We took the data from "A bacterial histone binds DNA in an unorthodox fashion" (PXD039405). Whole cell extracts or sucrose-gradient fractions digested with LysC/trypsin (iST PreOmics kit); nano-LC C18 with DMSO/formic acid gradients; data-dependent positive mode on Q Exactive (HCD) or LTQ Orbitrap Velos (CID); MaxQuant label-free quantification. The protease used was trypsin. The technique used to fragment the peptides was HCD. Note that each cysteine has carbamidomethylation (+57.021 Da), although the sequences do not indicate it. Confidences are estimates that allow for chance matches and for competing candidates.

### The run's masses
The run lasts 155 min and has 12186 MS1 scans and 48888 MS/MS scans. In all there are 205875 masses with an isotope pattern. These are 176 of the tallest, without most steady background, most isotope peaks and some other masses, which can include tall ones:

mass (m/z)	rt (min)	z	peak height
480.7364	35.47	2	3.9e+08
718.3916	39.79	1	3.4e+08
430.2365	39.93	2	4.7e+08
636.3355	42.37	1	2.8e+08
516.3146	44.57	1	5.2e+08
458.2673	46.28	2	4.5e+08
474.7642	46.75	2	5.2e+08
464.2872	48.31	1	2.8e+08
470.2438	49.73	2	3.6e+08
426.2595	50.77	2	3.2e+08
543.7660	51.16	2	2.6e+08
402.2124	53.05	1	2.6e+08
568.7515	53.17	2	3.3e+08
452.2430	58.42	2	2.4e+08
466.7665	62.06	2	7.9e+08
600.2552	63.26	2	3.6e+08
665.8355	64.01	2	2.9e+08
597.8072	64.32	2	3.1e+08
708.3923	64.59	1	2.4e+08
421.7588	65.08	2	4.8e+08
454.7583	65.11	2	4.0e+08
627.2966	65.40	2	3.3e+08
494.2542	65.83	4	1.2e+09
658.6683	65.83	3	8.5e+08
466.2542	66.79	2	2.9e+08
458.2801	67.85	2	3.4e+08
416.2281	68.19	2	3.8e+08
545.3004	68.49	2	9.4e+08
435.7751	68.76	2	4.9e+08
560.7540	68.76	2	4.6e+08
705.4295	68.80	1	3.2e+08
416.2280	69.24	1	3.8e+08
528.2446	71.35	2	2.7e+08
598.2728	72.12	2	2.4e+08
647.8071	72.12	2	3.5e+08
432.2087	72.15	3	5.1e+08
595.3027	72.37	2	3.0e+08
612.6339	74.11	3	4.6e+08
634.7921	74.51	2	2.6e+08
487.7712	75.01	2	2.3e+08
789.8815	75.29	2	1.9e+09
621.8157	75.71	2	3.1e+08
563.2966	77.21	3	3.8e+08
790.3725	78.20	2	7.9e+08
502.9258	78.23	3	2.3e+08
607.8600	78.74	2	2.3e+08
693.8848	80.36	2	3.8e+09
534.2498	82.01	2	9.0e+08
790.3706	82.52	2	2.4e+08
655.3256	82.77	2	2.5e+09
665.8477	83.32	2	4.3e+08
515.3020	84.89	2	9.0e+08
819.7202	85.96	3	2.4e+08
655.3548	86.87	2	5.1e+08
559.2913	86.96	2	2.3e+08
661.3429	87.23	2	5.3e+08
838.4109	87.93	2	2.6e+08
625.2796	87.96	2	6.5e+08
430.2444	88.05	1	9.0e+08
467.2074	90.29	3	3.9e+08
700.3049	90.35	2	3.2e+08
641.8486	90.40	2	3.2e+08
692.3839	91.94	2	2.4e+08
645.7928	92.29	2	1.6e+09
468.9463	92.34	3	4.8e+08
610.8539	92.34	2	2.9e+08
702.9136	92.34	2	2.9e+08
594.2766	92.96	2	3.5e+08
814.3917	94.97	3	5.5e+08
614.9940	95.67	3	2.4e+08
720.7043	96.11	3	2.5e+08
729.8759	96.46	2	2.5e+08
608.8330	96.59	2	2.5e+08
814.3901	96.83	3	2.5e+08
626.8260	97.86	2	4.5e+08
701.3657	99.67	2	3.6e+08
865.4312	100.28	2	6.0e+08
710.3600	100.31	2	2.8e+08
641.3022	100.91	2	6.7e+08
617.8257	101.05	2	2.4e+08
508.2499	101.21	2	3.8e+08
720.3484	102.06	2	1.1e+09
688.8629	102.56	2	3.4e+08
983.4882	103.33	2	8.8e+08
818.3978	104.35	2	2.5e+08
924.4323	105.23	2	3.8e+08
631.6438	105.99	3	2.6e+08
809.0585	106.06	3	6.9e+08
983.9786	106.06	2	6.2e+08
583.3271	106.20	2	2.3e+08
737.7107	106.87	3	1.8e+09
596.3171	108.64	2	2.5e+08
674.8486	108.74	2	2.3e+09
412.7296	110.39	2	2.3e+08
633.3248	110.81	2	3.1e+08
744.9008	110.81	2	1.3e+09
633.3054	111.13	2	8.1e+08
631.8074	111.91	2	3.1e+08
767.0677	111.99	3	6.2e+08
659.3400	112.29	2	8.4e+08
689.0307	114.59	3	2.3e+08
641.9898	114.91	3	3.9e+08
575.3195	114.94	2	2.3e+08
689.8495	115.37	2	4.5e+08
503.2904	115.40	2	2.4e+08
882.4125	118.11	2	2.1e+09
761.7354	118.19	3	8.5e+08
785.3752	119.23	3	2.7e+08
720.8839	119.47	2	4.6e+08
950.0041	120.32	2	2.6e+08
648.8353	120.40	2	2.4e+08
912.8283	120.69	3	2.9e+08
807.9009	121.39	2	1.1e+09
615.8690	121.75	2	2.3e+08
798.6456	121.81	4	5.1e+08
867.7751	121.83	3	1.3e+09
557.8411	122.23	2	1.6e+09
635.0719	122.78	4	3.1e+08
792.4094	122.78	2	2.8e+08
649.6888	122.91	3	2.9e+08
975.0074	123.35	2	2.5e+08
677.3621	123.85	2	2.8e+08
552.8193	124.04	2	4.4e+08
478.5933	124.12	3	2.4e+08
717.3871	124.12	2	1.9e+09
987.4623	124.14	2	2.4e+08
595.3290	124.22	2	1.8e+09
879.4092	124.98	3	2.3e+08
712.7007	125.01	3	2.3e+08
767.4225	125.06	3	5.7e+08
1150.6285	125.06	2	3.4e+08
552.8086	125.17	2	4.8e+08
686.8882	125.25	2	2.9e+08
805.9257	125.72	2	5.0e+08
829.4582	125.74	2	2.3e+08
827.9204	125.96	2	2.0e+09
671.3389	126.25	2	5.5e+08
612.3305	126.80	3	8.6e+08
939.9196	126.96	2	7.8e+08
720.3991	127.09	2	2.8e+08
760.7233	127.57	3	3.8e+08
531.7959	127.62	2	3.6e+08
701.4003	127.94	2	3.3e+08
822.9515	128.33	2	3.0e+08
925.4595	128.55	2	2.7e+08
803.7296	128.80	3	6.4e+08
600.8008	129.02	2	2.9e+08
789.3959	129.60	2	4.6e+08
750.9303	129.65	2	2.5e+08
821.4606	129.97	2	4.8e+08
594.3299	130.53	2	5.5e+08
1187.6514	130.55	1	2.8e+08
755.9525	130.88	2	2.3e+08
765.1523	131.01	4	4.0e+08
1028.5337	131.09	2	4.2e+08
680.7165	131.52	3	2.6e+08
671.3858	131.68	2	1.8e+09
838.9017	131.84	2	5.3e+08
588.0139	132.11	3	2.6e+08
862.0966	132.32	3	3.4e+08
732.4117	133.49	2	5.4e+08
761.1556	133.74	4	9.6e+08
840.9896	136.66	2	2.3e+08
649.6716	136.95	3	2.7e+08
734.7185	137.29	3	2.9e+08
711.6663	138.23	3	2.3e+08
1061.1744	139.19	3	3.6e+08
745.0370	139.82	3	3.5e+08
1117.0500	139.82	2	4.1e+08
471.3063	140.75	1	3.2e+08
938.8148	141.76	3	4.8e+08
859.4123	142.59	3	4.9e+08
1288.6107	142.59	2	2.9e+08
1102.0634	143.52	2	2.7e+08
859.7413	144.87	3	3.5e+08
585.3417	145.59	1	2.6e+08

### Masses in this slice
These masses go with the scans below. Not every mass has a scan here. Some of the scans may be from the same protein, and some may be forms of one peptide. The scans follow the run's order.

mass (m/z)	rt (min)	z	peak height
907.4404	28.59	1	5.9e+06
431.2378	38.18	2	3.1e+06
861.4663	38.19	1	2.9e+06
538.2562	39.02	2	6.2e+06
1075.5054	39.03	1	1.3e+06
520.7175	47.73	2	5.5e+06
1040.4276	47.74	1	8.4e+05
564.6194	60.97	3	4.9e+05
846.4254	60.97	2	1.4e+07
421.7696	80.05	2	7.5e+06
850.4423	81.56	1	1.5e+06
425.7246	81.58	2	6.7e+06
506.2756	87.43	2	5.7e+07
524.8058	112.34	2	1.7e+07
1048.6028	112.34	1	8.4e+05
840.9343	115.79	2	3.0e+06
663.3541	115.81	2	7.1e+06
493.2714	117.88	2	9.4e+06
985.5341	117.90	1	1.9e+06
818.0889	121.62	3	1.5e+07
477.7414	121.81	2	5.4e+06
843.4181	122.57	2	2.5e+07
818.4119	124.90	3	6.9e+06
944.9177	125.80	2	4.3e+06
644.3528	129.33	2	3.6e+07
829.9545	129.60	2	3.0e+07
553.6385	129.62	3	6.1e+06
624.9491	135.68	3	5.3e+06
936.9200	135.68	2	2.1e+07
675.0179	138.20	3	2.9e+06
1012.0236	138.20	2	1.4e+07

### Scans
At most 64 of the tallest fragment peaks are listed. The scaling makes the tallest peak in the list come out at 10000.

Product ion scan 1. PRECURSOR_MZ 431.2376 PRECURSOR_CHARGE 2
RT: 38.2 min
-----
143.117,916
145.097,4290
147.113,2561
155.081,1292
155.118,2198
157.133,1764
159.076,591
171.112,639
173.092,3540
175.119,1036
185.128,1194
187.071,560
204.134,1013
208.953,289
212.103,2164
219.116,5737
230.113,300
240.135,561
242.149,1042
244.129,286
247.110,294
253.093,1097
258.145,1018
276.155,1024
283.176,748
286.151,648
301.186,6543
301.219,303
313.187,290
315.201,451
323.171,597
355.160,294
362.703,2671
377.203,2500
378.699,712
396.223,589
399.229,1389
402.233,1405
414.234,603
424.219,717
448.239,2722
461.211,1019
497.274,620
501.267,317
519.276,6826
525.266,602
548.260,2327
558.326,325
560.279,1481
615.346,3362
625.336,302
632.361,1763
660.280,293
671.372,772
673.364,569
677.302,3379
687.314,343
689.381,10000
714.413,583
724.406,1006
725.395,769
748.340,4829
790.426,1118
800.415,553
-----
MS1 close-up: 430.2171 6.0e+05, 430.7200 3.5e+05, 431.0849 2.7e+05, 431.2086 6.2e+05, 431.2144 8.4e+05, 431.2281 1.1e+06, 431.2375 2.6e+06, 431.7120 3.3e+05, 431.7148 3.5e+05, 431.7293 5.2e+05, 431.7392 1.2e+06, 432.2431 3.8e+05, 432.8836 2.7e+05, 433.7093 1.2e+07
Suggested sequence: ATGLAATEK
How sure: 99%
Protein: Phenylalanine--tRNA ligase beta subunit (pheT, Q6MMJ1)
Peak identities:
147.113  y1
276.155  y2
377.203  y3
448.239  y4
519.276  y5
632.361  y6
689.381  y7
790.426  y8
173.092  b2
230.113  b3
414.234  b5
258.145  y2-H2O
501.267  y5-H2O
671.372  y7-H2O
155.081  b2-H2O
212.103  b3-H2O
396.223  b5-H2O
145.097  a2
143.117  internal-GL-CO
157.133  internal-LA-CO
159.076  internal-TG
171.112  internal-GL
185.128  internal-LA
242.149  internal-GLA
244.129  internal-AAT
313.187  internal-GLAA
Probable second peptide in the scan: M(+15.99)VGGVTPGK (2+), giving y2 204.134, b2 247.110, y3 301.186, y4 402.233, y6 558.326, y7 615.346, y8 714.413

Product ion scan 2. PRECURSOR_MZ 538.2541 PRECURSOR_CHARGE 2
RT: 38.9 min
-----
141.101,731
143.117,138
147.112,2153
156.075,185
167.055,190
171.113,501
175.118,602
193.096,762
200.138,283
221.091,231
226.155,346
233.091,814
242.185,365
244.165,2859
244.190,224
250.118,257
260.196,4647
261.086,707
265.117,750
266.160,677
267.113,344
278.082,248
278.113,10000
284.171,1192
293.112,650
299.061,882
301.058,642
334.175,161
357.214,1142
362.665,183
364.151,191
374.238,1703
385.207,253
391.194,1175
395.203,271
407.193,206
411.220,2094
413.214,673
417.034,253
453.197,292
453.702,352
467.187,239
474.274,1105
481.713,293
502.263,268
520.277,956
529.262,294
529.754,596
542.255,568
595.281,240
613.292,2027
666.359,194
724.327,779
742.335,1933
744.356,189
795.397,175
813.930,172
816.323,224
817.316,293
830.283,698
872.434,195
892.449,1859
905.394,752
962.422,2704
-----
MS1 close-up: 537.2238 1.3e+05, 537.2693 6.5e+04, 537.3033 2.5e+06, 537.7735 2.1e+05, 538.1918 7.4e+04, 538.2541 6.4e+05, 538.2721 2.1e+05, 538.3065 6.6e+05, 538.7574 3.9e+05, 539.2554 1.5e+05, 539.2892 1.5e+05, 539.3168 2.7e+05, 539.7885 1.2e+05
Suggested sequence: LGYEAEEHK
How sure: 99%
Protein: Phenylalanine--tRNA ligase beta subunit (pheT, Q6MMJ1)
Peak identities:
147.112  y1
284.171  y2
413.214  y3
542.255  y4
613.292  y5
742.335  y6
905.394  y7
453.197  y7++
962.422  y8
481.713  y8++
171.113  b2
334.175  b3
266.160  y2-H2O
395.203  y3-H2O
595.281  y5-H2O
724.327  y6-H2O
362.665  y6-H2O++
143.117  a2
364.151  internal-YEA
467.187  internal-AEEH

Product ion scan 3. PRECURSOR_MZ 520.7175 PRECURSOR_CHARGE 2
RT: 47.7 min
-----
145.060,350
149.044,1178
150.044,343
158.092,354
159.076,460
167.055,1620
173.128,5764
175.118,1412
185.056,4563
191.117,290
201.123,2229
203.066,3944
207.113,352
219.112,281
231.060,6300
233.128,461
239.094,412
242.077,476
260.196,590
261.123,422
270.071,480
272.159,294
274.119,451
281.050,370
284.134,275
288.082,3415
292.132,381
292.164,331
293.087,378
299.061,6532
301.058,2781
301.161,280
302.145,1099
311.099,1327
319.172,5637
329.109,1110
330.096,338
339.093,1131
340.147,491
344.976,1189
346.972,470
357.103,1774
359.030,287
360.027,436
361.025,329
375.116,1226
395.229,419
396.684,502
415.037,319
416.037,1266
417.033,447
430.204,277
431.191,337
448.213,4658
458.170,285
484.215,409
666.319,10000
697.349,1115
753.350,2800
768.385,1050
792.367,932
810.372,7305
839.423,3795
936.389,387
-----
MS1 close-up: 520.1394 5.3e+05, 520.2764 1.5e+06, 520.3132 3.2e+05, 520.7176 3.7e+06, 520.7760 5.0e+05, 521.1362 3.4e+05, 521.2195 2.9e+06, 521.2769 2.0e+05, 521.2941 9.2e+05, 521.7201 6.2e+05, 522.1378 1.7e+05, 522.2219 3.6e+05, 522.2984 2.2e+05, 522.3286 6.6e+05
Suggested sequence: DDGSFAEGSR
How sure: 99%
Protein: Phenylalanine--tRNA ligase beta subunit (pheT, Q6MMJ1)
Peak identities:
175.118  y1
319.172  y3
448.213  y4
666.319  y6
753.350  y7
810.372  y8
231.060  b2
288.082  b3
375.116  b4
158.092  y1-NH3
301.161  y3-H2O
302.145  y3-NH3
430.204  y4-H2O
431.191  y4-NH3
792.367  y8-H2O
396.684  y8-H2O++
270.071  b3-H2O
357.103  b4-H2O
203.066  a2
145.060  internal-GS
191.117  internal-FA-CO
219.112  internal-FA

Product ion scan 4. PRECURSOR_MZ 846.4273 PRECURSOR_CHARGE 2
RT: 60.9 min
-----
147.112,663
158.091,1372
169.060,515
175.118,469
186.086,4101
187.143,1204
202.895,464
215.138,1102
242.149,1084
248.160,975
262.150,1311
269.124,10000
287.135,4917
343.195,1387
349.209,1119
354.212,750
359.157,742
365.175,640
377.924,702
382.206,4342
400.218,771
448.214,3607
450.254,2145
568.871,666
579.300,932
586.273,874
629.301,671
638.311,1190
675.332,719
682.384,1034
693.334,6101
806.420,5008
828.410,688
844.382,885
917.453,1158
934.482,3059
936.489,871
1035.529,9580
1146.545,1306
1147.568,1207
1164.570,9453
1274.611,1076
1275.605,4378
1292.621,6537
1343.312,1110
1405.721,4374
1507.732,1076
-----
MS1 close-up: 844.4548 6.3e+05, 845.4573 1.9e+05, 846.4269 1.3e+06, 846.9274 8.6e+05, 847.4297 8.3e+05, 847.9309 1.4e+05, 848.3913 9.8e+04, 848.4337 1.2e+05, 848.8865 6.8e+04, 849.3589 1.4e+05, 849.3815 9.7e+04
Suggested sequence: NATLQETQINETTTK
How sure: 99%
Protein: Phenylalanine--tRNA ligase beta subunit (pheT, Q6MMJ1)
Peak identities:
147.112  y1
248.160  y2
349.209  y3
450.254  y4
579.300  y5
693.334  y6
806.420  y7
934.482  y8
1035.529  y9
1164.570  y10
1292.621  y11
1405.721  y12
186.086  b2
287.135  b3
400.218  b4
675.332  y6-H2O
917.453  y8-NH3
1146.545  y10-H2O
1274.611  y11-H2O
1275.605  y11-NH3
638.311  y11-NH3++
169.060  b2-NH3
269.124  b3-H2O
382.206  b4-H2O
158.091  a2
187.143  internal-TL-CO
215.138  internal-TL
242.149  internal-LQ
343.195  internal-TLQ
359.157  internal-QET

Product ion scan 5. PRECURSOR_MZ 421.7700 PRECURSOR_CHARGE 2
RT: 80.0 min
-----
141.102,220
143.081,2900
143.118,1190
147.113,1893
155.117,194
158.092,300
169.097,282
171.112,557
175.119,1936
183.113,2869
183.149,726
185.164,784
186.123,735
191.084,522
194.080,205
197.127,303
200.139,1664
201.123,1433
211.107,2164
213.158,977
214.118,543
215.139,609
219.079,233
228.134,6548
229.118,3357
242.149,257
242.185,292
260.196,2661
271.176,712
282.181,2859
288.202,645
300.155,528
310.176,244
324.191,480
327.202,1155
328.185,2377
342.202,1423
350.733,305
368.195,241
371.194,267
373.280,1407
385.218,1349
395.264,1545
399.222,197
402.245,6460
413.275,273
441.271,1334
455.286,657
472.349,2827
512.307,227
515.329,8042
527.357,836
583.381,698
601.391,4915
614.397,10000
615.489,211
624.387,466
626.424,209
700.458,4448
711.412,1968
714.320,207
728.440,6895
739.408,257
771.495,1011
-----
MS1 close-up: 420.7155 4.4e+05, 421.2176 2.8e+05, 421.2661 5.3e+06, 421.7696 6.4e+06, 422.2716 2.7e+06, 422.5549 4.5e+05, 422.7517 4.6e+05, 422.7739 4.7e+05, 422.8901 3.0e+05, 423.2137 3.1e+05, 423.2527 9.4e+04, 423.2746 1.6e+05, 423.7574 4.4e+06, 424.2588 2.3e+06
Suggested sequence: AAVEVLLK
How sure: 99%
Protein: Phenylalanine--tRNA ligase beta subunit (pheT, Q6MMJ1)
Peak identities:
147.113  y1
260.196  y2
373.280  y3
472.349  y4
601.391  y5
700.458  y6
350.733  y6++
771.495  y7
143.081  b2
242.149  b3
371.194  b4
242.185  y2-H2O
583.381  y5-H2O
300.155  internal-AVE
310.176  internal-VEV-H2O
324.191  internal-EVL-H2O
328.185  internal-VEV
342.202  internal-EVL
399.222  internal-AVEV
441.271  internal-VEVL
455.286  internal-EVLL
Probable second peptide in the scan: LNVINIR (2+), giving y1 175.119, b2 228.134, y2 288.202, b3 327.202, y3 402.245, y4 515.329, y5 614.397, y6 728.440

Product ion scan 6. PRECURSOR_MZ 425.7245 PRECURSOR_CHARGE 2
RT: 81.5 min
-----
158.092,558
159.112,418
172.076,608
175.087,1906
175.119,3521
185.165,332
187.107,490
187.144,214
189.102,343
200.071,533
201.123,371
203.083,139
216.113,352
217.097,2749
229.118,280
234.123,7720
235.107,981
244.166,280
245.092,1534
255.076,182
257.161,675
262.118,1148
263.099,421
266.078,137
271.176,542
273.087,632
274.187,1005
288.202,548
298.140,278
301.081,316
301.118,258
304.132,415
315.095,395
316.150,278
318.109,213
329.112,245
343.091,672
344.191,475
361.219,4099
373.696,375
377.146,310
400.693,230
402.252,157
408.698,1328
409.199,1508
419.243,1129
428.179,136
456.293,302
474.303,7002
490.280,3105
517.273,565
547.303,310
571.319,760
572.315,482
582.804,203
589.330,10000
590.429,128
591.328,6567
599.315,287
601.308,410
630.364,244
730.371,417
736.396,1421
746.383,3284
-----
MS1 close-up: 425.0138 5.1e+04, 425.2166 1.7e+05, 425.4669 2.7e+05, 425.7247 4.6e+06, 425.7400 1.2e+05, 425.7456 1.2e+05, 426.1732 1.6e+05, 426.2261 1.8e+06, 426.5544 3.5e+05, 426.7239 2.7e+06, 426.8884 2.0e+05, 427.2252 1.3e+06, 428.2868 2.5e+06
Suggested sequence: NFDLSVR
How sure: 99%
Protein: Phenylalanine--tRNA ligase beta subunit (pheT, Q6MMJ1)
Peak identities:
175.119  y1
274.187  y2
361.219  y3
474.303  y4
589.330  y5
736.396  y6
262.118  b2
377.146  b3
158.092  y1-NH3
257.161  y2-NH3
344.191  y3-NH3
456.293  y4-H2O
571.319  y5-H2O
245.092  b2-NH3
234.123  a2
159.112  internal-SV-CO
187.107  internal-SV
201.123  internal-LS
229.118  internal-DL
298.140  internal-DLS-H2O
316.150  internal-DLS

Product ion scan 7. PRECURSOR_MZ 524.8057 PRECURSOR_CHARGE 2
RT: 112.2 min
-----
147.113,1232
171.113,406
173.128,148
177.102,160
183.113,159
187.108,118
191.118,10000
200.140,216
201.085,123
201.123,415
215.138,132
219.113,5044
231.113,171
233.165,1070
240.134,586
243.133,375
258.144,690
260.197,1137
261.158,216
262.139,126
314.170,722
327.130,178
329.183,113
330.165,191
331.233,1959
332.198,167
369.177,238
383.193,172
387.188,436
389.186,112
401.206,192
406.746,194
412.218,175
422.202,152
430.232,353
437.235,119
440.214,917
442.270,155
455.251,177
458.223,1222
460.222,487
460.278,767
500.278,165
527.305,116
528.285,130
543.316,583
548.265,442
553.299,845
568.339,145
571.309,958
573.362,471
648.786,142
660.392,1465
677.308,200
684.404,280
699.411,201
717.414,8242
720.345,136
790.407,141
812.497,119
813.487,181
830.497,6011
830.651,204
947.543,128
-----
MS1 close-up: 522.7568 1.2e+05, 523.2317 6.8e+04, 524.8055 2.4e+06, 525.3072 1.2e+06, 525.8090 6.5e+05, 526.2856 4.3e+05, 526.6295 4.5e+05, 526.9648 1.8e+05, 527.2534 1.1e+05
Suggested sequence: AFLGSLEALK
How sure: 99%
Protein: Phenylalanine--tRNA ligase beta subunit (pheT, Q6MMJ1)
Peak identities:
147.113  y1
260.197  y2
331.233  y3
460.278  y4
573.362  y5
660.392  y6
717.414  y7
830.497  y8
219.113  b2
332.198  b3
442.270  y4-H2O
406.746  y8-H2O++
191.118  a2
171.113  internal-LG
173.128  internal-SL-CO
183.113  internal-SL-H2O
201.085  internal-EA
201.123  internal-SL
215.138  internal-LE-CO
233.165  internal-FL-CO
240.134  internal-LGS-H2O
243.133  internal-LE
258.144  internal-LGS
261.158  internal-FL
314.170  internal-LEA
330.165  internal-SLE
387.188  internal-GSLE
401.206  internal-SLEA

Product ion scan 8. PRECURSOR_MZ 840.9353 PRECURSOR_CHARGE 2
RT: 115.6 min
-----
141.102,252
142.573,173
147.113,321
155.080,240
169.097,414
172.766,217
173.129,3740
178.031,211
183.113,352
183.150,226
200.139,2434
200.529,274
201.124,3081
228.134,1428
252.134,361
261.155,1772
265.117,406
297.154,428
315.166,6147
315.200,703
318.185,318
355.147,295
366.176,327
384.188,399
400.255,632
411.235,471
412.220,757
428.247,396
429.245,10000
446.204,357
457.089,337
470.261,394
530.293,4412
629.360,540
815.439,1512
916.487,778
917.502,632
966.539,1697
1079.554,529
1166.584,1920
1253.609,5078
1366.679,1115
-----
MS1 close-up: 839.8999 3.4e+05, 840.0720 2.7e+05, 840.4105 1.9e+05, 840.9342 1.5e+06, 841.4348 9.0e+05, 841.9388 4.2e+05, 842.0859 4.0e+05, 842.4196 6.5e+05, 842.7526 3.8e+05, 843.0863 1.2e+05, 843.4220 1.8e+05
Suggested sequence: SLNISSYTWVTPANK
How sure: 99%
Protein: Phenylalanine--tRNA ligase beta subunit (pheT, Q6MMJ1)
Peak identities:
147.113  y1
261.155  y2
429.245  y4
530.293  y5
629.360  y6
815.439  y7
916.487  y8
1079.554  y9
1166.584  y10
1253.609  y11
201.124  b2
315.166  b3
428.247  b4
411.235  y4-H2O
412.220  y4-NH3
183.113  b2-H2O
297.154  b3-H2O
173.129  a2
400.255  a4
141.102  internal-PA-CO
169.097  internal-PA
200.139  internal-LN-CO
228.134  internal-LN
265.117  internal-YT
384.188  internal-TPAN

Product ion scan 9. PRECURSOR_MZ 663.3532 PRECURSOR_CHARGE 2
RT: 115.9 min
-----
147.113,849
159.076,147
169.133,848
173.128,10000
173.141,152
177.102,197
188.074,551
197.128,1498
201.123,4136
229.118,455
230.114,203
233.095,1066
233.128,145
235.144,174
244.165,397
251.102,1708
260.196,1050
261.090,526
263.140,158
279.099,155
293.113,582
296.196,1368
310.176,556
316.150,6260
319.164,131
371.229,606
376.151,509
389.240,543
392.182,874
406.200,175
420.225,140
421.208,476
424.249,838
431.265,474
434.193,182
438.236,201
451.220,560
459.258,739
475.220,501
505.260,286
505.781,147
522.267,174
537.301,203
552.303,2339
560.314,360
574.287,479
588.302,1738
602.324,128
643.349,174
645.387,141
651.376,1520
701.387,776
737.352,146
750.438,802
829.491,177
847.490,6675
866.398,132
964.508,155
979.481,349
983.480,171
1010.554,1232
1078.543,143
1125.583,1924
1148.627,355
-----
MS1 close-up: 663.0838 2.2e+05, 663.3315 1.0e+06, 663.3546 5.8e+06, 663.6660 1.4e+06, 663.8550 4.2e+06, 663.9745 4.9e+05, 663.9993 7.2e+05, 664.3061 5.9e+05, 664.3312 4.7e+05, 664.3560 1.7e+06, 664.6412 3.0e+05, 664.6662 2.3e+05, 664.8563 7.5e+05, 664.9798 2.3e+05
Suggested sequence: SLDYPVVYELK
How sure: 99%
Protein: Phenylalanine--tRNA ligase beta subunit (pheT, Q6MMJ1)
Peak identities:
147.113  y1
260.196  y2
389.240  y3
552.303  y4
651.376  y5
750.438  y6
847.490  y7
424.249  y7++
1010.554  y8
505.781  y8++
1125.583  y9
201.123  b2
316.150  b3
371.229  y3-H2O
173.128  a2
169.133  internal-PV-CO
197.128  internal-PV
229.118  internal-LD
235.144  internal-VY-CO
251.102  internal-DY-CO
263.140  internal-VY
279.099  internal-DY
293.113  internal-YE
296.196  internal-PVV
376.151  internal-DYP
392.182  internal-LDY
406.200  internal-YEL
459.258  internal-YPVV
475.220  internal-DYPV
588.302  internal-PVVYE
701.387  internal-PVVYEL
Probable second peptide in the scan: MEELEAHAIENAIVQYK (3+), giving b2 261.090, y2 310.176, y3 438.236, y4 537.301, y8 964.508, y10 1148.627

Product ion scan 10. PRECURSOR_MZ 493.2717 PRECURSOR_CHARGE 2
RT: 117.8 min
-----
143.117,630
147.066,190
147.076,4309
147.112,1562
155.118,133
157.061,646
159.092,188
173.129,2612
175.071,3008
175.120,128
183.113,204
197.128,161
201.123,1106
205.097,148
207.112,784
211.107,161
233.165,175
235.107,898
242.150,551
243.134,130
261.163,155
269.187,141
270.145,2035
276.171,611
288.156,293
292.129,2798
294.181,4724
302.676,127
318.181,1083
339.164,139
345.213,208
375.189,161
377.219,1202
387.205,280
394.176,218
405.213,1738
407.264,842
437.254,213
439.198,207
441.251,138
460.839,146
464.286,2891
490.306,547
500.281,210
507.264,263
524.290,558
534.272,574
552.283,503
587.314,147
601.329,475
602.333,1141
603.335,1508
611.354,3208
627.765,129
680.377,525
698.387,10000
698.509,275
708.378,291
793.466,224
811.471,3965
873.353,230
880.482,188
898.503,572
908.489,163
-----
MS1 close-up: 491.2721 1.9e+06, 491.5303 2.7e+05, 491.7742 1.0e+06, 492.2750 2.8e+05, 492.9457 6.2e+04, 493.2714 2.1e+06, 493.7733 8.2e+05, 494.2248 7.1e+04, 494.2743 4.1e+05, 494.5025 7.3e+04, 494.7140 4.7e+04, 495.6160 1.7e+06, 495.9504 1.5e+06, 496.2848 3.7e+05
Suggested sequence: SSLSFGLFK
How sure: 99%
Protein: Phenylalanine--tRNA ligase beta subunit (pheT, Q6MMJ1)
Peak identities:
147.112  y1
294.181  y2
407.264  y3
464.286  y4
611.354  y5
698.387  y6
811.471  y7
898.503  y8
175.071  b2
288.156  b3
375.189  b4
276.171  y2-H2O
680.377  y6-H2O
793.466  y7-H2O
157.061  b2-H2O
270.145  b3-H2O
147.076  a2
173.129  internal-SL-CO
183.113  internal-SL-H2O
201.123  internal-SL
205.097  internal-FG
207.112  internal-SF-CO
235.107  internal-SF
292.129  internal-SFG
318.181  internal-FGL
405.213  internal-LSFG

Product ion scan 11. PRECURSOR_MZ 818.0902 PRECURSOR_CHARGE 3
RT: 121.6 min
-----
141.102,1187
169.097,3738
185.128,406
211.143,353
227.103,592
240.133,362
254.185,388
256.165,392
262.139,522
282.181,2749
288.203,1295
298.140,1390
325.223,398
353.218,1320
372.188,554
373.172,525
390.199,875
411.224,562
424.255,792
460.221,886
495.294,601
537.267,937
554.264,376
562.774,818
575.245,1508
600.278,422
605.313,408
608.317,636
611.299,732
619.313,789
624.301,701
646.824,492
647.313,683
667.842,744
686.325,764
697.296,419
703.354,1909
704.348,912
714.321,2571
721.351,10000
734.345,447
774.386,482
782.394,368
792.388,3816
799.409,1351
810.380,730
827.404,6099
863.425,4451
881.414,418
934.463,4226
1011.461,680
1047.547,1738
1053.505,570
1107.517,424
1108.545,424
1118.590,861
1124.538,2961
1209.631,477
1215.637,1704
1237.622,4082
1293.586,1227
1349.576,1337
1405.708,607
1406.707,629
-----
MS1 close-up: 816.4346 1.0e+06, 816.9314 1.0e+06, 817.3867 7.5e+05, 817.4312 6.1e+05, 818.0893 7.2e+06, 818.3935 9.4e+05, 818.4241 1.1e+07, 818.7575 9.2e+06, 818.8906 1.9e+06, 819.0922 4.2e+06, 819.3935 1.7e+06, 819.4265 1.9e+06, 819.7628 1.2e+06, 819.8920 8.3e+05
Suggested sequence: LNGYEHIPEALPALAAAPSFQDK
How sure: 99%
Protein: Phenylalanine--tRNA ligase beta subunit (pheT, Q6MMJ1)
Peak identities:
262.139  y2
390.199  y3
537.267  y4
624.301  y5
721.351  y6
792.388  y7
863.425  y8
934.463  y9
1047.547  y10
1118.590  y11
1215.637  y12
608.317  y12++
714.321  b6
827.404  b7
1053.505  b9
1124.538  b10
562.774  b10++
1237.622  b11
619.313  b11++
667.842  b12++
1405.708  b13
703.354  b13++
372.188  y3-H2O
373.172  y3-NH3
697.296  b6-NH3
810.380  b7-NH3
1107.517  b10-NH3
554.264  b10-NH3++
686.325  a6
799.409  a7
1209.631  a11
141.102  internal-PA-CO
169.097  internal-PA
185.128  internal-AL
211.143  internal-IP
227.103  internal-PE
240.133  internal-AAP
256.165  internal-ALA
282.181  internal-ALP
298.140  internal-PEA
353.218  internal-ALPA
411.224  internal-IPEA
424.255  internal-PALAA
460.221  internal-PSFQ
495.294  internal-PALAAA
575.245  internal-PSFQD
1406.707  b13 iso1

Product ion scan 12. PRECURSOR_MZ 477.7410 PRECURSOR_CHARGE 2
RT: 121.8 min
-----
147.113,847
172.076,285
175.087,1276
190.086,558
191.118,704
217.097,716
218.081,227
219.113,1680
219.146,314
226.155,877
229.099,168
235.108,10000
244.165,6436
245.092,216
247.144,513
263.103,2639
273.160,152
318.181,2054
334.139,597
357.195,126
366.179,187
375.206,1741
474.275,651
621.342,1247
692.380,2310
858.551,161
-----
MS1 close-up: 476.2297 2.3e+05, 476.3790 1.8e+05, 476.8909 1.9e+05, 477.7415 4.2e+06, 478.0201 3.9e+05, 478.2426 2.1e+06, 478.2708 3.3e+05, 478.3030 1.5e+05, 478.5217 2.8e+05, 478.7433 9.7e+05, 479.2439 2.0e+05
Suggested sequence: DFAFVMPK
How sure: 99%
Protein: Phenylalanine--tRNA ligase beta subunit (pheT, Q6MMJ1)
Peak identities:
147.113  y1
244.165  y2
375.206  y3
474.275  y4
621.342  y5
692.380  y6
263.103  b2
334.139  b3
226.155  y2-H2O
357.195  y3-H2O
245.092  b2-H2O
235.108  a2
191.118  internal-FA-CO
219.113  internal-FA
229.099  internal-MP
247.144  internal-FV
318.181  internal-AFV
366.179  internal-FAF

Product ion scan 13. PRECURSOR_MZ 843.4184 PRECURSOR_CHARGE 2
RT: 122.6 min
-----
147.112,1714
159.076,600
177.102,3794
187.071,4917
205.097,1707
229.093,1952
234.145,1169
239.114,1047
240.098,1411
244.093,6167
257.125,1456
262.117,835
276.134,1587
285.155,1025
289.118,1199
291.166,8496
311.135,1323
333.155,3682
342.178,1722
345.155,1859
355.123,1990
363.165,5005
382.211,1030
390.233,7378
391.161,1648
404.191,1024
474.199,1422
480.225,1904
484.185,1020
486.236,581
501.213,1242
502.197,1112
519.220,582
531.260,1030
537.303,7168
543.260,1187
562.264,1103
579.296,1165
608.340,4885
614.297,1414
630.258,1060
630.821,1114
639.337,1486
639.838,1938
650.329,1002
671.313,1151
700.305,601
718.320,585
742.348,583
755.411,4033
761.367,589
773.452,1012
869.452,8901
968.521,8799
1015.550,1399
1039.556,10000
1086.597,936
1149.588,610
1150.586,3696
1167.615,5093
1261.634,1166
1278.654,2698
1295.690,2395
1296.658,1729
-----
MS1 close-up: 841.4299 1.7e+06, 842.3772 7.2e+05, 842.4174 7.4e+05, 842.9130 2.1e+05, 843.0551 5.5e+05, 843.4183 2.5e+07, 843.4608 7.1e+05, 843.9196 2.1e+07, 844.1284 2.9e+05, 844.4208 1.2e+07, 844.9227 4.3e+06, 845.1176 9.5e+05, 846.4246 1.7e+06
Suggested sequence: GEGFQQAVNFAFVGSK
How sure: 99%
Protein: Phenylalanine--tRNA ligase beta subunit (pheT, Q6MMJ1)
Peak identities:
147.112  y1
234.145  y2
291.166  y3
390.233  y4
537.303  y5
608.340  y6
755.411  y7
869.452  y8
968.521  y9
1039.556  y10
1167.615  y11
187.071  b2
244.093  b3
391.161  b4
519.220  b5
718.320  b7
1150.586  y11-NH3
1278.654  y12-NH3
639.337  y12-H2O++
501.213  b5-H2O
502.197  b5-NH3
630.258  b6-NH3
700.305  b7-H2O
159.076  a2
363.165  a4
177.102  internal-GF-CO
205.097  internal-GF
257.125  internal-QQ
262.117  internal-NF
276.134  internal-FQ
285.155  internal-AVN
333.155  internal-GFQ
404.191  internal-FQQ
480.225  internal-NFAF
639.838  y12-H2O++ iso1

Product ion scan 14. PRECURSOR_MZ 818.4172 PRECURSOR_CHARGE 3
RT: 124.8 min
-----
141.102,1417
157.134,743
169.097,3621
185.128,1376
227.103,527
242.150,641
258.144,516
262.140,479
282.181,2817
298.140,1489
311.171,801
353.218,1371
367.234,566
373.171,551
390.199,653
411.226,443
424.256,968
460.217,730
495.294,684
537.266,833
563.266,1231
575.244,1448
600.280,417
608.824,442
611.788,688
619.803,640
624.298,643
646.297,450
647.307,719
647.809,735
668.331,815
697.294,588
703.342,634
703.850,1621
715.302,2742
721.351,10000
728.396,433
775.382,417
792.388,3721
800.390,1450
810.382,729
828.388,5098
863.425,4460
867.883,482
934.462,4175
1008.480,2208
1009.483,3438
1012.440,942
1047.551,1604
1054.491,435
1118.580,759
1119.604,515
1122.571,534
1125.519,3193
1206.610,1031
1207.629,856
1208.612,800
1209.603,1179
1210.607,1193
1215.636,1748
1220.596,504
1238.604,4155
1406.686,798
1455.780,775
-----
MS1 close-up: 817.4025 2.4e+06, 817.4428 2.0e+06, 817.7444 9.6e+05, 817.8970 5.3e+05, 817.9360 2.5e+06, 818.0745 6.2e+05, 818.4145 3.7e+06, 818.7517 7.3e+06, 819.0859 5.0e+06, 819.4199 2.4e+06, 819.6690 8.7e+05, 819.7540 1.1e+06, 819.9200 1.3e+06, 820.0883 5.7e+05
Compared with scan 11, the neutral mass is about 0.98 Da heavier. Shared peaks include scan 11's y5, y6, y7, y8, y9, y10, y11 and y12. Shifted by that mass, divided by the ion's charge: scan 11's b6 to 715.302, b7 to 828.388, b9 to 1054.491, b10 to 1125.519, b10++ to 563.266.
Suggested sequence: LN(+0.98)GYEHIPEALPALAAAPSFQDK
How sure: 95%
Protein: Phenylalanine--tRNA ligase beta subunit (pheT, Q6MMJ1)
Peak identities:
262.140  y2
390.199  y3
537.266  y4
624.298  y5
721.351  y6
792.388  y7
863.425  y8
934.462  y9
1047.551  y10
1118.580  y11
1215.636  y12
715.302  b6
828.388  b7
1054.491  b9
1125.519  b10
563.266  b10++
1238.604  b11
619.803  b11++
668.331  b12++
1406.686  b13
703.850  b13++
373.171  y3-NH3
703.342  y6-H2O
697.294  b6-H2O
810.382  b7-H2O
1220.596  b11-H2O
258.144  a3
800.390  a7
1210.607  a11
141.102  internal-PA-CO
157.134  internal-AL-CO
169.097  internal-PA
185.128  internal-AL
227.103  internal-PE
282.181  internal-ALP
298.140  internal-PEA
311.171  internal-AAAP
353.218  internal-ALPA
411.226  internal-IPEA
424.256  internal-PALAA
460.217  internal-PSFQ
495.294  internal-PALAAA
575.244  internal-PSFQD

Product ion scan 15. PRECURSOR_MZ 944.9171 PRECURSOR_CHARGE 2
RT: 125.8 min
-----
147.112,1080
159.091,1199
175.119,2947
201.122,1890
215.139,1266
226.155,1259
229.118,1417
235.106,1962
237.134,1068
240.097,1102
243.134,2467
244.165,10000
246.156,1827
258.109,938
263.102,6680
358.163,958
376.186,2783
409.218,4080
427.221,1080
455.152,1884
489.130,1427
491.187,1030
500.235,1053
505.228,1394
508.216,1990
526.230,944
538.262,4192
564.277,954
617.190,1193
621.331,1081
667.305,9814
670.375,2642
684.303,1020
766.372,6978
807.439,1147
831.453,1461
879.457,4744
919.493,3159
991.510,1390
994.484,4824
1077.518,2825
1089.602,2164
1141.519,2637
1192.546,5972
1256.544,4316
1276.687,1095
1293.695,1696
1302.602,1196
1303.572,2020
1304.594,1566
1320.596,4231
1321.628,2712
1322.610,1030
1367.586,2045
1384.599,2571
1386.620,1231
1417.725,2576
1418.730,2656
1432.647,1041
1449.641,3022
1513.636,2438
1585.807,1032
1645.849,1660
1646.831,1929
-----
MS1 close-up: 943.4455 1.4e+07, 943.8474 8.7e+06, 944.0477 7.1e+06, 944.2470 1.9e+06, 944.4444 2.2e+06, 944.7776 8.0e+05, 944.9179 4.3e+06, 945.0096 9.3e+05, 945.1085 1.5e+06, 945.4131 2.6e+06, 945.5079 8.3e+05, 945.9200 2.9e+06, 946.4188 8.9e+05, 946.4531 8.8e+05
Suggested sequence: FDIEQDM(+15.99)DLVEEYAR
How sure: 50%
Not ruled out: FDLEQDM(+15.99)DLVEEYAR (50%)
Leucine and isoleucine cannot be told apart here.
Protein: Phenylalanine--tRNA ligase beta subunit (pheT, Q6MMJ1)
Peak identities (top candidate):
175.119  y1
246.156  y2
409.218  y3
538.262  y4
667.305  y5
766.372  y6
879.457  y7
994.484  y8
1141.519  y9
1256.544  y10
1384.599  y11
1513.636  y12
263.102  b2
376.186  b3
505.228  b4
1077.518  y9-CH4SO
1192.546  y10-CH4SO
1367.586  y11-NH3
1449.641  y12-CH4SO
235.106  a2
215.139  internal-IE-CO
240.097  internal-EQ-H2O
243.134  internal-IE
258.109  internal-EQ
358.163  internal-DIE
Probable second peptide in the scan: LDPSSLDQLLHPTLDPK (2+), giving y1 147.112, b2 229.118, y2 244.165, b5 500.235, y6 670.375, y7 807.439, y11 1276.687, b13 1417.725, b15 1645.849

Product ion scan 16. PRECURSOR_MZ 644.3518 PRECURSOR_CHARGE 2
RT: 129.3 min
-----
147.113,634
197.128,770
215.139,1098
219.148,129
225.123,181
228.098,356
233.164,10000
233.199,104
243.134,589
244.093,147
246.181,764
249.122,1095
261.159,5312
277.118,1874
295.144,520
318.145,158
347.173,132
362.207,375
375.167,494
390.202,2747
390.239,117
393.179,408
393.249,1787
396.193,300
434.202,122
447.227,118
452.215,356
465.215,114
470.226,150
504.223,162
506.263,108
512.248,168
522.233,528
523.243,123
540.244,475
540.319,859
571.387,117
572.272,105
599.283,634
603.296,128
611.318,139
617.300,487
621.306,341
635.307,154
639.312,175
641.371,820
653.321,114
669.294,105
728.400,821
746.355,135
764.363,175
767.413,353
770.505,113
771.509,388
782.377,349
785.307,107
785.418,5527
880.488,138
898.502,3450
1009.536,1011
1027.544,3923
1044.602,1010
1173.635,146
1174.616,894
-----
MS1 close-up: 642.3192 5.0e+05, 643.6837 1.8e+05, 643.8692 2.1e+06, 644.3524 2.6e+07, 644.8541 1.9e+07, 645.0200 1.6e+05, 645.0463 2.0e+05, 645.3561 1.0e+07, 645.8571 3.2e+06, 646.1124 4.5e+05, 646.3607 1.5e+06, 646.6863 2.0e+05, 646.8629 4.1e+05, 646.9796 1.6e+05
Suggested sequence: LFEIGSTFFVK
How sure: 99%
Protein: Phenylalanine--tRNA ligase beta subunit (pheT, Q6MMJ1)
Peak identities:
147.113  y1
246.181  y2
393.249  y3
540.319  y4
641.371  y5
728.400  y6
785.418  y7
898.502  y8
1027.544  y9
1174.616  y10
261.159  b2
390.202  b3
767.413  y7-H2O
880.488  y8-H2O
1009.536  y9-H2O
233.164  a2
362.207  a3
215.139  internal-EI-CO
225.123  internal-EI-H2O
243.134  internal-EI
249.122  internal-TF
277.118  internal-FE
295.144  internal-FF
393.179  internal-GSTF
396.193  internal-TFF
447.227  internal-FEIG

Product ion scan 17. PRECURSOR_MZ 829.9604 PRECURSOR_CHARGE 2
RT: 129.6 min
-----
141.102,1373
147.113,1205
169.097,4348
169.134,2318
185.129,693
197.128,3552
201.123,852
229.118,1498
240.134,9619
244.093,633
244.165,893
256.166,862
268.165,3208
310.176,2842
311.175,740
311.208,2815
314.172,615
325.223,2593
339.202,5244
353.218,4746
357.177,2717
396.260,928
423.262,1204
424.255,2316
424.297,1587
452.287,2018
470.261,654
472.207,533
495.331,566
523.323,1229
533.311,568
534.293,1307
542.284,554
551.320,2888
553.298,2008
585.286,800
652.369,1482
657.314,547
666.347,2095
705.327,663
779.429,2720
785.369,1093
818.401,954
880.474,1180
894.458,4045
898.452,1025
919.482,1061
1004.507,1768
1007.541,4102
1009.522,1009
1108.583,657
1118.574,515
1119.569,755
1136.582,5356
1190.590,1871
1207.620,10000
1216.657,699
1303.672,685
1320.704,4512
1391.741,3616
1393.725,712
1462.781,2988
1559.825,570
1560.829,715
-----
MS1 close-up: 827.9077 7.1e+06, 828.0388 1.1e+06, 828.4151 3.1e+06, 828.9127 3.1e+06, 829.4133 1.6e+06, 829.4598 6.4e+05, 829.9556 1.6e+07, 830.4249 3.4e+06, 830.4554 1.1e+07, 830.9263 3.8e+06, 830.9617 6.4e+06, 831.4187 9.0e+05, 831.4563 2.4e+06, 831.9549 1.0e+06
Suggested sequence: VPAALAELDLDQLYK
How sure: 90%
Protein: Phenylalanine--tRNA ligase beta subunit (pheT, Q6MMJ1)
Peak identities:
147.113  y1
310.176  y2
423.262  y3
551.320  y4
666.347  y5
779.429  y6
894.458  y7
1007.541  y8
1136.582  y9
1207.620  y10
1320.704  y11
1391.741  y12
1462.781  y13
1559.825  y14
197.128  b2
268.165  b3
339.202  b4
452.287  b5
523.323  b6
652.369  b7
880.474  b9
1108.583  b11
533.311  y4-H2O
534.293  y4-NH3
1118.574  y9-H2O
1190.590  y10-NH3
1303.672  y11-NH3
169.134  a2
311.208  a4
495.331  a6
141.102  internal-PA-CO
169.097  internal-PA
185.129  internal-AL
201.123  internal-LD-CO
229.118  internal-LD
240.134  internal-PAA
244.093  internal-DQ
256.166  internal-AAL
314.172  internal-LAE
353.218  internal-PAAL
357.177  internal-LDQ
424.255  internal-PAALA
470.261  internal-LDQL
472.207  internal-DLDQ
553.298  internal-PAALAE
1560.829  y14 iso1

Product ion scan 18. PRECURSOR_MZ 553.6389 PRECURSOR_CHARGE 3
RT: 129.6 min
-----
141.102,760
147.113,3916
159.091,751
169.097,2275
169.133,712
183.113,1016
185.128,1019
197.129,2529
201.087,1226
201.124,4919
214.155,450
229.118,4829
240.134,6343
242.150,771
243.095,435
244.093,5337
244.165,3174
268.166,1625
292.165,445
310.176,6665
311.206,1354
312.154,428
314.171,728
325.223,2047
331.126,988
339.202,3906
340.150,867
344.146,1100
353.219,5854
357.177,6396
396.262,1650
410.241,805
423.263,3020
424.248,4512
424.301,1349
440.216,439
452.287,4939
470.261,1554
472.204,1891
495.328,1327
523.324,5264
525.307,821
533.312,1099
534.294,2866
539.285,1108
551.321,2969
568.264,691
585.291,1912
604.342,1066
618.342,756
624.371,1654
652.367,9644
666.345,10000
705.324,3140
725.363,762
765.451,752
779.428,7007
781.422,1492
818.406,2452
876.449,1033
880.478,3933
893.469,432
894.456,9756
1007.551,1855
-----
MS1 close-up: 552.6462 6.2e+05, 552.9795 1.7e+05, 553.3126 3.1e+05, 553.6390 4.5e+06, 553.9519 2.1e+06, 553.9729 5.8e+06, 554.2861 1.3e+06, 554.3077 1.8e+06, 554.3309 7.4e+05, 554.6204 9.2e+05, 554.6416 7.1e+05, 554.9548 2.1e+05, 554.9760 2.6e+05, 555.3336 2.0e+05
The same neutral mass as scan 17, at another charge and at about the same time. The peaks in common include that scan's y1, y2, y3, y4, y5, y6, y7 and y8.
Suggested sequence: VPAALAELDLDQLYK
How sure: 95%
Protein: Phenylalanine--tRNA ligase beta subunit (pheT, Q6MMJ1)
Peak identities:
147.113  y1
310.176  y2
423.263  y3
551.321  y4
666.345  y5
779.428  y6
894.456  y7
1007.551  y8
197.129  b2
268.166  b3
339.202  b4
452.287  b5
523.324  b6
652.367  b7
765.451  b8
880.478  b9
292.165  y2-H2O
533.312  y4-H2O
534.294  y4-NH3
876.449  y7-H2O
169.133  a2
311.206  a4
495.328  a6
624.371  a7
141.102  internal-PA-CO
169.097  internal-PA
185.128  internal-AL
201.087  internal-AE
214.155  internal-QL-CO
240.134  internal-PAA
242.150  internal-QL
244.093  internal-DQ
314.171  internal-LAE
344.146  internal-DLD
353.219  internal-PAAL
472.204  internal-DLDQ
Probable second peptide in the scan: VEQLWSVLSENMPK (3+), giving b2 229.118, y2 244.165, b3 357.177, b4 470.261, y6 705.324, y7 818.406

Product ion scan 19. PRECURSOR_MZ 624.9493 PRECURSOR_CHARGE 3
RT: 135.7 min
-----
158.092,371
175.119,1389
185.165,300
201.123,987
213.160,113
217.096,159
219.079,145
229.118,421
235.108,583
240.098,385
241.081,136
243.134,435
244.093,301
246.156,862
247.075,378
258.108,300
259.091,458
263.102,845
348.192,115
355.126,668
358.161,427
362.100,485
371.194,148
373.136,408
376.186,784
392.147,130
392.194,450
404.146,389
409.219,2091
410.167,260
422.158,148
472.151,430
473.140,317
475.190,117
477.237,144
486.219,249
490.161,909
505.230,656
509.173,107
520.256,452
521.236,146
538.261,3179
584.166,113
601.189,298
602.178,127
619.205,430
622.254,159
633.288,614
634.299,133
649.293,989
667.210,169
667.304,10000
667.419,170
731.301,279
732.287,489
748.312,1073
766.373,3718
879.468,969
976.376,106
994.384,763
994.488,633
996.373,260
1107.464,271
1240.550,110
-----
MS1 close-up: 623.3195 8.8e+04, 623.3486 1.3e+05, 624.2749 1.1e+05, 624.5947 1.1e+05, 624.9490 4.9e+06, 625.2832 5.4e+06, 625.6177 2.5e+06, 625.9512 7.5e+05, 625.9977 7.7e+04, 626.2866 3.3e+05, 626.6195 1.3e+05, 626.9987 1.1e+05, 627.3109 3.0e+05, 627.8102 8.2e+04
Suggested sequence: FDIEQDMDLVEEYAR
How sure: 50%
Not ruled out: FDLEQDMDLVEEYAR (50%)
Leucine and isoleucine cannot be told apart here.
Protein: Phenylalanine--tRNA ligase beta subunit (pheT, Q6MMJ1)
Peak identities (top candidate):
175.119  y1
246.156  y2
409.219  y3
538.261  y4
667.304  y5
766.373  y6
994.488  y8
1240.550  y10
263.102  b2
376.186  b3
505.230  b4
633.288  b5
748.312  b6
994.384  b8
1107.464  b9
158.092  y1-NH3
392.194  y3-NH3
520.256  y4-H2O
521.236  y4-NH3
649.293  y5-H2O
976.376  b8-H2O
235.108  a2
348.192  a3
477.237  a4
185.165  internal-LV-CO
201.123  internal-DI-CO
213.160  internal-LV
219.079  internal-DM-CO
229.118  internal-DI
240.098  internal-EQ-H2O
241.081  internal-EE-H2O
243.134  internal-IE
244.093  internal-QD
247.075  internal-DM
258.108  internal-EQ
259.091  internal-EE
355.126  internal-EQD-H2O
358.161  internal-DIE
362.100  internal-DMD
371.194  internal-IEQ
373.136  internal-EQD
404.146  internal-EEY-H2O
422.158  internal-EEY
486.219  internal-DIEQ
490.161  internal-QDMD

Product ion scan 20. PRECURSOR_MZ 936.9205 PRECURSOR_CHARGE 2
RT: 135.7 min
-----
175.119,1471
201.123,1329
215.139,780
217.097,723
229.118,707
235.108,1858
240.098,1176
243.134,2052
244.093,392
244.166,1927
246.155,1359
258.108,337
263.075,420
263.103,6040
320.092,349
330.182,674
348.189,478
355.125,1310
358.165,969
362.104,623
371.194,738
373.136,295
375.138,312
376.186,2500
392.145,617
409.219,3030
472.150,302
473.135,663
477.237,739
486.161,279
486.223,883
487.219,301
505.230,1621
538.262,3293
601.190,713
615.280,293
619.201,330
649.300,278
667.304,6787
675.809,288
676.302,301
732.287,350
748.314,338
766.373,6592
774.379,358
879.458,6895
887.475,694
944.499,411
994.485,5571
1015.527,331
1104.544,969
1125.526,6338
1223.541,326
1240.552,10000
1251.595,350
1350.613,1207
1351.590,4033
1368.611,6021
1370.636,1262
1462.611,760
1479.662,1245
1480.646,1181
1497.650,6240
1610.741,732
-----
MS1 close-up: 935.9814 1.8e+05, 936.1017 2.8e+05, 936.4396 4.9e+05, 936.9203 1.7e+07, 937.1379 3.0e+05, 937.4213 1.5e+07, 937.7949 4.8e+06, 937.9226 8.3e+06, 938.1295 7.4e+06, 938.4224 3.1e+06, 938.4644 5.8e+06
Suggested sequence: FDIEQDMDLVEEYAR
How sure: 50%
Not ruled out: FDLEQDMDLVEEYAR (50%)
Leucine and isoleucine cannot be told apart here.
Protein: Phenylalanine--tRNA ligase beta subunit (pheT, Q6MMJ1)
Peak identities (top candidate):
175.119  y1
246.155  y2
409.219  y3
538.262  y4
667.304  y5
766.373  y6
879.458  y7
994.485  y8
1125.526  y9
1240.552  y10
1368.611  y11
1497.650  y12
1610.741  y13
263.103  b2
376.186  b3
505.230  b4
748.314  b6
649.300  y5-H2O
1351.590  y11-NH3
675.809  y11-H2O++
676.302  y11-NH3++
487.219  b4-H2O
615.280  b5-H2O
235.108  a2
348.189  a3
477.237  a4
201.123  internal-DI-CO
215.139  internal-IE-CO
229.118  internal-DI
240.098  internal-EQ-H2O
243.134  internal-IE
244.093  internal-QD
258.108  internal-EQ
355.125  internal-EQD-H2O
362.104  internal-DMD
371.194  internal-IEQ
373.136  internal-EQD
486.223  internal-DIEQ

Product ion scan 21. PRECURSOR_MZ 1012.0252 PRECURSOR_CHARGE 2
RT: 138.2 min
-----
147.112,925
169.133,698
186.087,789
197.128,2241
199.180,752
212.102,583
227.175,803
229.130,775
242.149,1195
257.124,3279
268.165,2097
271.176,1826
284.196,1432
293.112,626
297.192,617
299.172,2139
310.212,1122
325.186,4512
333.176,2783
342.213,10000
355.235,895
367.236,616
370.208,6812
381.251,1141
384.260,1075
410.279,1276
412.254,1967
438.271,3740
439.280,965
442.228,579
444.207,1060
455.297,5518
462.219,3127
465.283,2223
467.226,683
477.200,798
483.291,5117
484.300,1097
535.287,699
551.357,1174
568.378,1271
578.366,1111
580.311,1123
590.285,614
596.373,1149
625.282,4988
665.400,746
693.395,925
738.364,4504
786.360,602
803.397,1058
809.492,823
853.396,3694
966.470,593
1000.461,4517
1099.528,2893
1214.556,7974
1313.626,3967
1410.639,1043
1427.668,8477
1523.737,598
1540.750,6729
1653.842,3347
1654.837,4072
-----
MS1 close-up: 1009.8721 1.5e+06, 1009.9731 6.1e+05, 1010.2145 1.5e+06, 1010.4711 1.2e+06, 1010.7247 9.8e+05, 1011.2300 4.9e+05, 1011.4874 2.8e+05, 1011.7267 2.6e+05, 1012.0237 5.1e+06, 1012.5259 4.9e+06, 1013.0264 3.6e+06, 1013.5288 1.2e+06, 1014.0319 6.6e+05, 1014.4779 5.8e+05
Suggested sequence: AGAGLLLNVDVFDLYEGEK
How sure: 99%
Protein: Phenylalanine--tRNA ligase beta subunit (pheT, Q6MMJ1)
Peak identities:
147.112  y1
333.176  y3
462.219  y4
625.282  y5
738.364  y6
853.396  y7
1000.461  y8
1099.528  y9
1214.556  y10
1313.626  y11
1427.668  y12
1540.750  y13
1653.842  y14
257.124  b4
370.208  b5
483.291  b6
596.373  b7
809.492  b9
444.207  y4-H2O
1410.639  y12-NH3
1523.737  y13-NH3
465.283  b6-H2O
578.366  b7-H2O
693.395  b8-NH3
229.130  a4
342.213  a5
455.297  a6
568.378  a7
186.087  internal-GAG
199.180  internal-LL-CO
227.175  internal-LL
242.149  internal-AGL
284.196  internal-GLL
293.112  internal-YE
299.172  internal-GAGL
355.235  internal-AGLL
442.228  internal-LNVD
477.200  internal-DVFD
1654.837  y14 iso1

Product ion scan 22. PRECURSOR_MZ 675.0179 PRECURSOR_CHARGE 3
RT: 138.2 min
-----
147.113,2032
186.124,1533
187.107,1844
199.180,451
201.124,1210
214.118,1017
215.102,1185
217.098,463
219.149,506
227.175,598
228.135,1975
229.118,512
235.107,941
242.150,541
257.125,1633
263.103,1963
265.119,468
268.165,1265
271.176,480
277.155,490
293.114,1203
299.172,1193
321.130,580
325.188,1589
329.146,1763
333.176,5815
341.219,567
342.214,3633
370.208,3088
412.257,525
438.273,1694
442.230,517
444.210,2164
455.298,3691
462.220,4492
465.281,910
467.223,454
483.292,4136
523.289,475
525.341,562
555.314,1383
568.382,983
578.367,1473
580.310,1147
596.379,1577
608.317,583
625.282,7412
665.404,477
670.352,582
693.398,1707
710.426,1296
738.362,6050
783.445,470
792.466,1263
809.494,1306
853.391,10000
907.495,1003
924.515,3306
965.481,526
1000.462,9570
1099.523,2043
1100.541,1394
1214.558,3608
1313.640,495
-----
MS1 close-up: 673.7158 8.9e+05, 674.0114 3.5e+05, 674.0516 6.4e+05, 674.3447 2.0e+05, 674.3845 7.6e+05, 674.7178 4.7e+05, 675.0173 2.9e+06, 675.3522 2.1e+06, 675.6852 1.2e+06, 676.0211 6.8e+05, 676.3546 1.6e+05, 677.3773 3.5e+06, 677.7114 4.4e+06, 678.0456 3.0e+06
Same neutral mass as scan 21, at another charge and at about the same time. The peaks in common include scan 21's y4, y5, y6, y7, y8, y9, y10 and y11.
Suggested sequence: AGAGLLLNVDVFDLYEGEK
How sure: 99%
Protein: Phenylalanine--tRNA ligase beta subunit (pheT, Q6MMJ1)
Peak identities:
147.113  y1
333.176  y3
462.220  y4
625.282  y5
738.362  y6
853.391  y7
1000.462  y8
1099.523  y9
1214.558  y10
1313.640  y11
257.125  b4
370.208  b5
483.292  b6
596.379  b7
710.426  b8
809.494  b9
924.515  b10
444.210  y4-H2O
465.281  b6-H2O
578.367  b7-H2O
693.398  b8-NH3
792.466  b9-NH3
907.495  b10-NH3
342.214  a5
455.298  a6
568.382  a7
186.124  internal-NV-CO
187.107  internal-VD-CO
199.180  internal-LL-CO
201.124  internal-DL-CO
214.118  internal-NV
215.102  internal-VD
227.175  internal-LL
228.135  internal-LN
229.118  internal-DL
235.107  internal-FD-CO
242.150  internal-AGL
263.103  internal-FD
265.119  internal-YE-CO
277.155  internal-LY
293.114  internal-YE
299.172  internal-GAGL
329.146  internal-NVD
341.219  internal-LLN
442.230  internal-LNVD

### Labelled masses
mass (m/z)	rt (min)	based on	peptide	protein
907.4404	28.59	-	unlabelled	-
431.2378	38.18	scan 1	ATGLAATEK	pheT
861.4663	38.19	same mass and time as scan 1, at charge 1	ATGLAATEK	pheT
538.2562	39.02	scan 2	LGYEAEEHK	pheT
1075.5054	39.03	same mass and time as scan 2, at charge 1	LGYEAEEHK	pheT
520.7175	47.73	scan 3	DDGSFAEGSR	pheT
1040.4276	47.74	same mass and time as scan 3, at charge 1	DDGSFAEGSR	pheT
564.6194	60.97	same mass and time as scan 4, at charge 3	NATLQETQINETTTK	pheT
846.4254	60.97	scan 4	NATLQETQINETTTK	pheT
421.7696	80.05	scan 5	AAVEVLLK	pheT
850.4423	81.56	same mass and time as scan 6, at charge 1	NFDLSVR	pheT
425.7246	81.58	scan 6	NFDLSVR	pheT
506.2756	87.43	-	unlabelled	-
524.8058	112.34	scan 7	AFLGSLEALK	pheT
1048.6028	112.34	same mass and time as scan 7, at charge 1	AFLGSLEALK	pheT
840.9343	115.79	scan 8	SLNISSYTWVTPANK	pheT
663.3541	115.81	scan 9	SLDYPVVYELK	pheT
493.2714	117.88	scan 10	SSLSFGLFK	pheT
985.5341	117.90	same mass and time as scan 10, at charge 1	SSLSFGLFK	pheT
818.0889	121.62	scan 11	LNGYEHIPEALPALAAAPSFQDK	pheT
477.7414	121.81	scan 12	DFAFVMPK	pheT
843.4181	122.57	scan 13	GEGFQQAVNFAFVGSK	pheT
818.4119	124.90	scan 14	LN(+0.98)GYEHIPEALPALAAAPSFQDK	pheT
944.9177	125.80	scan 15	FDIEQDM(+15.99)DLVEEYAR (I or L uncertain)	pheT
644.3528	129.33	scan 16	LFEIGSTFFVK	pheT
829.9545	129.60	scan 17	VPAALAELDLDQLYK	pheT
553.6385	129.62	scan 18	VPAALAELDLDQLYK	pheT
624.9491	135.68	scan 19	FDIEQDMDLVEEYAR (I or L uncertain)	pheT
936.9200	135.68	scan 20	FDIEQDMDLVEEYAR (I or L uncertain)	pheT
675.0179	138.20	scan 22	AGAGLLLNVDVFDLYEGEK	pheT
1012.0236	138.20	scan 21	AGAGLLLNVDVFDLYEGEK	pheT

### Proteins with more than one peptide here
- Scans 1, 2, 3, 4, 5, 6, 7, 8, 9, 10, 11, 12, 13, 14, 15, 16, 17, 18, 19, 20, 21 and 22: 17 peptides of Phenylalanine--tRNA ligase beta subunit (pheT, Q6MMJ1). These scans cover residues 421-429, 457-494, 508-523, 527-545, 562-570, 585-605, 621-654, 694-708, 728-735, 749-767, 785-799 and 807-813 of its 813 residues.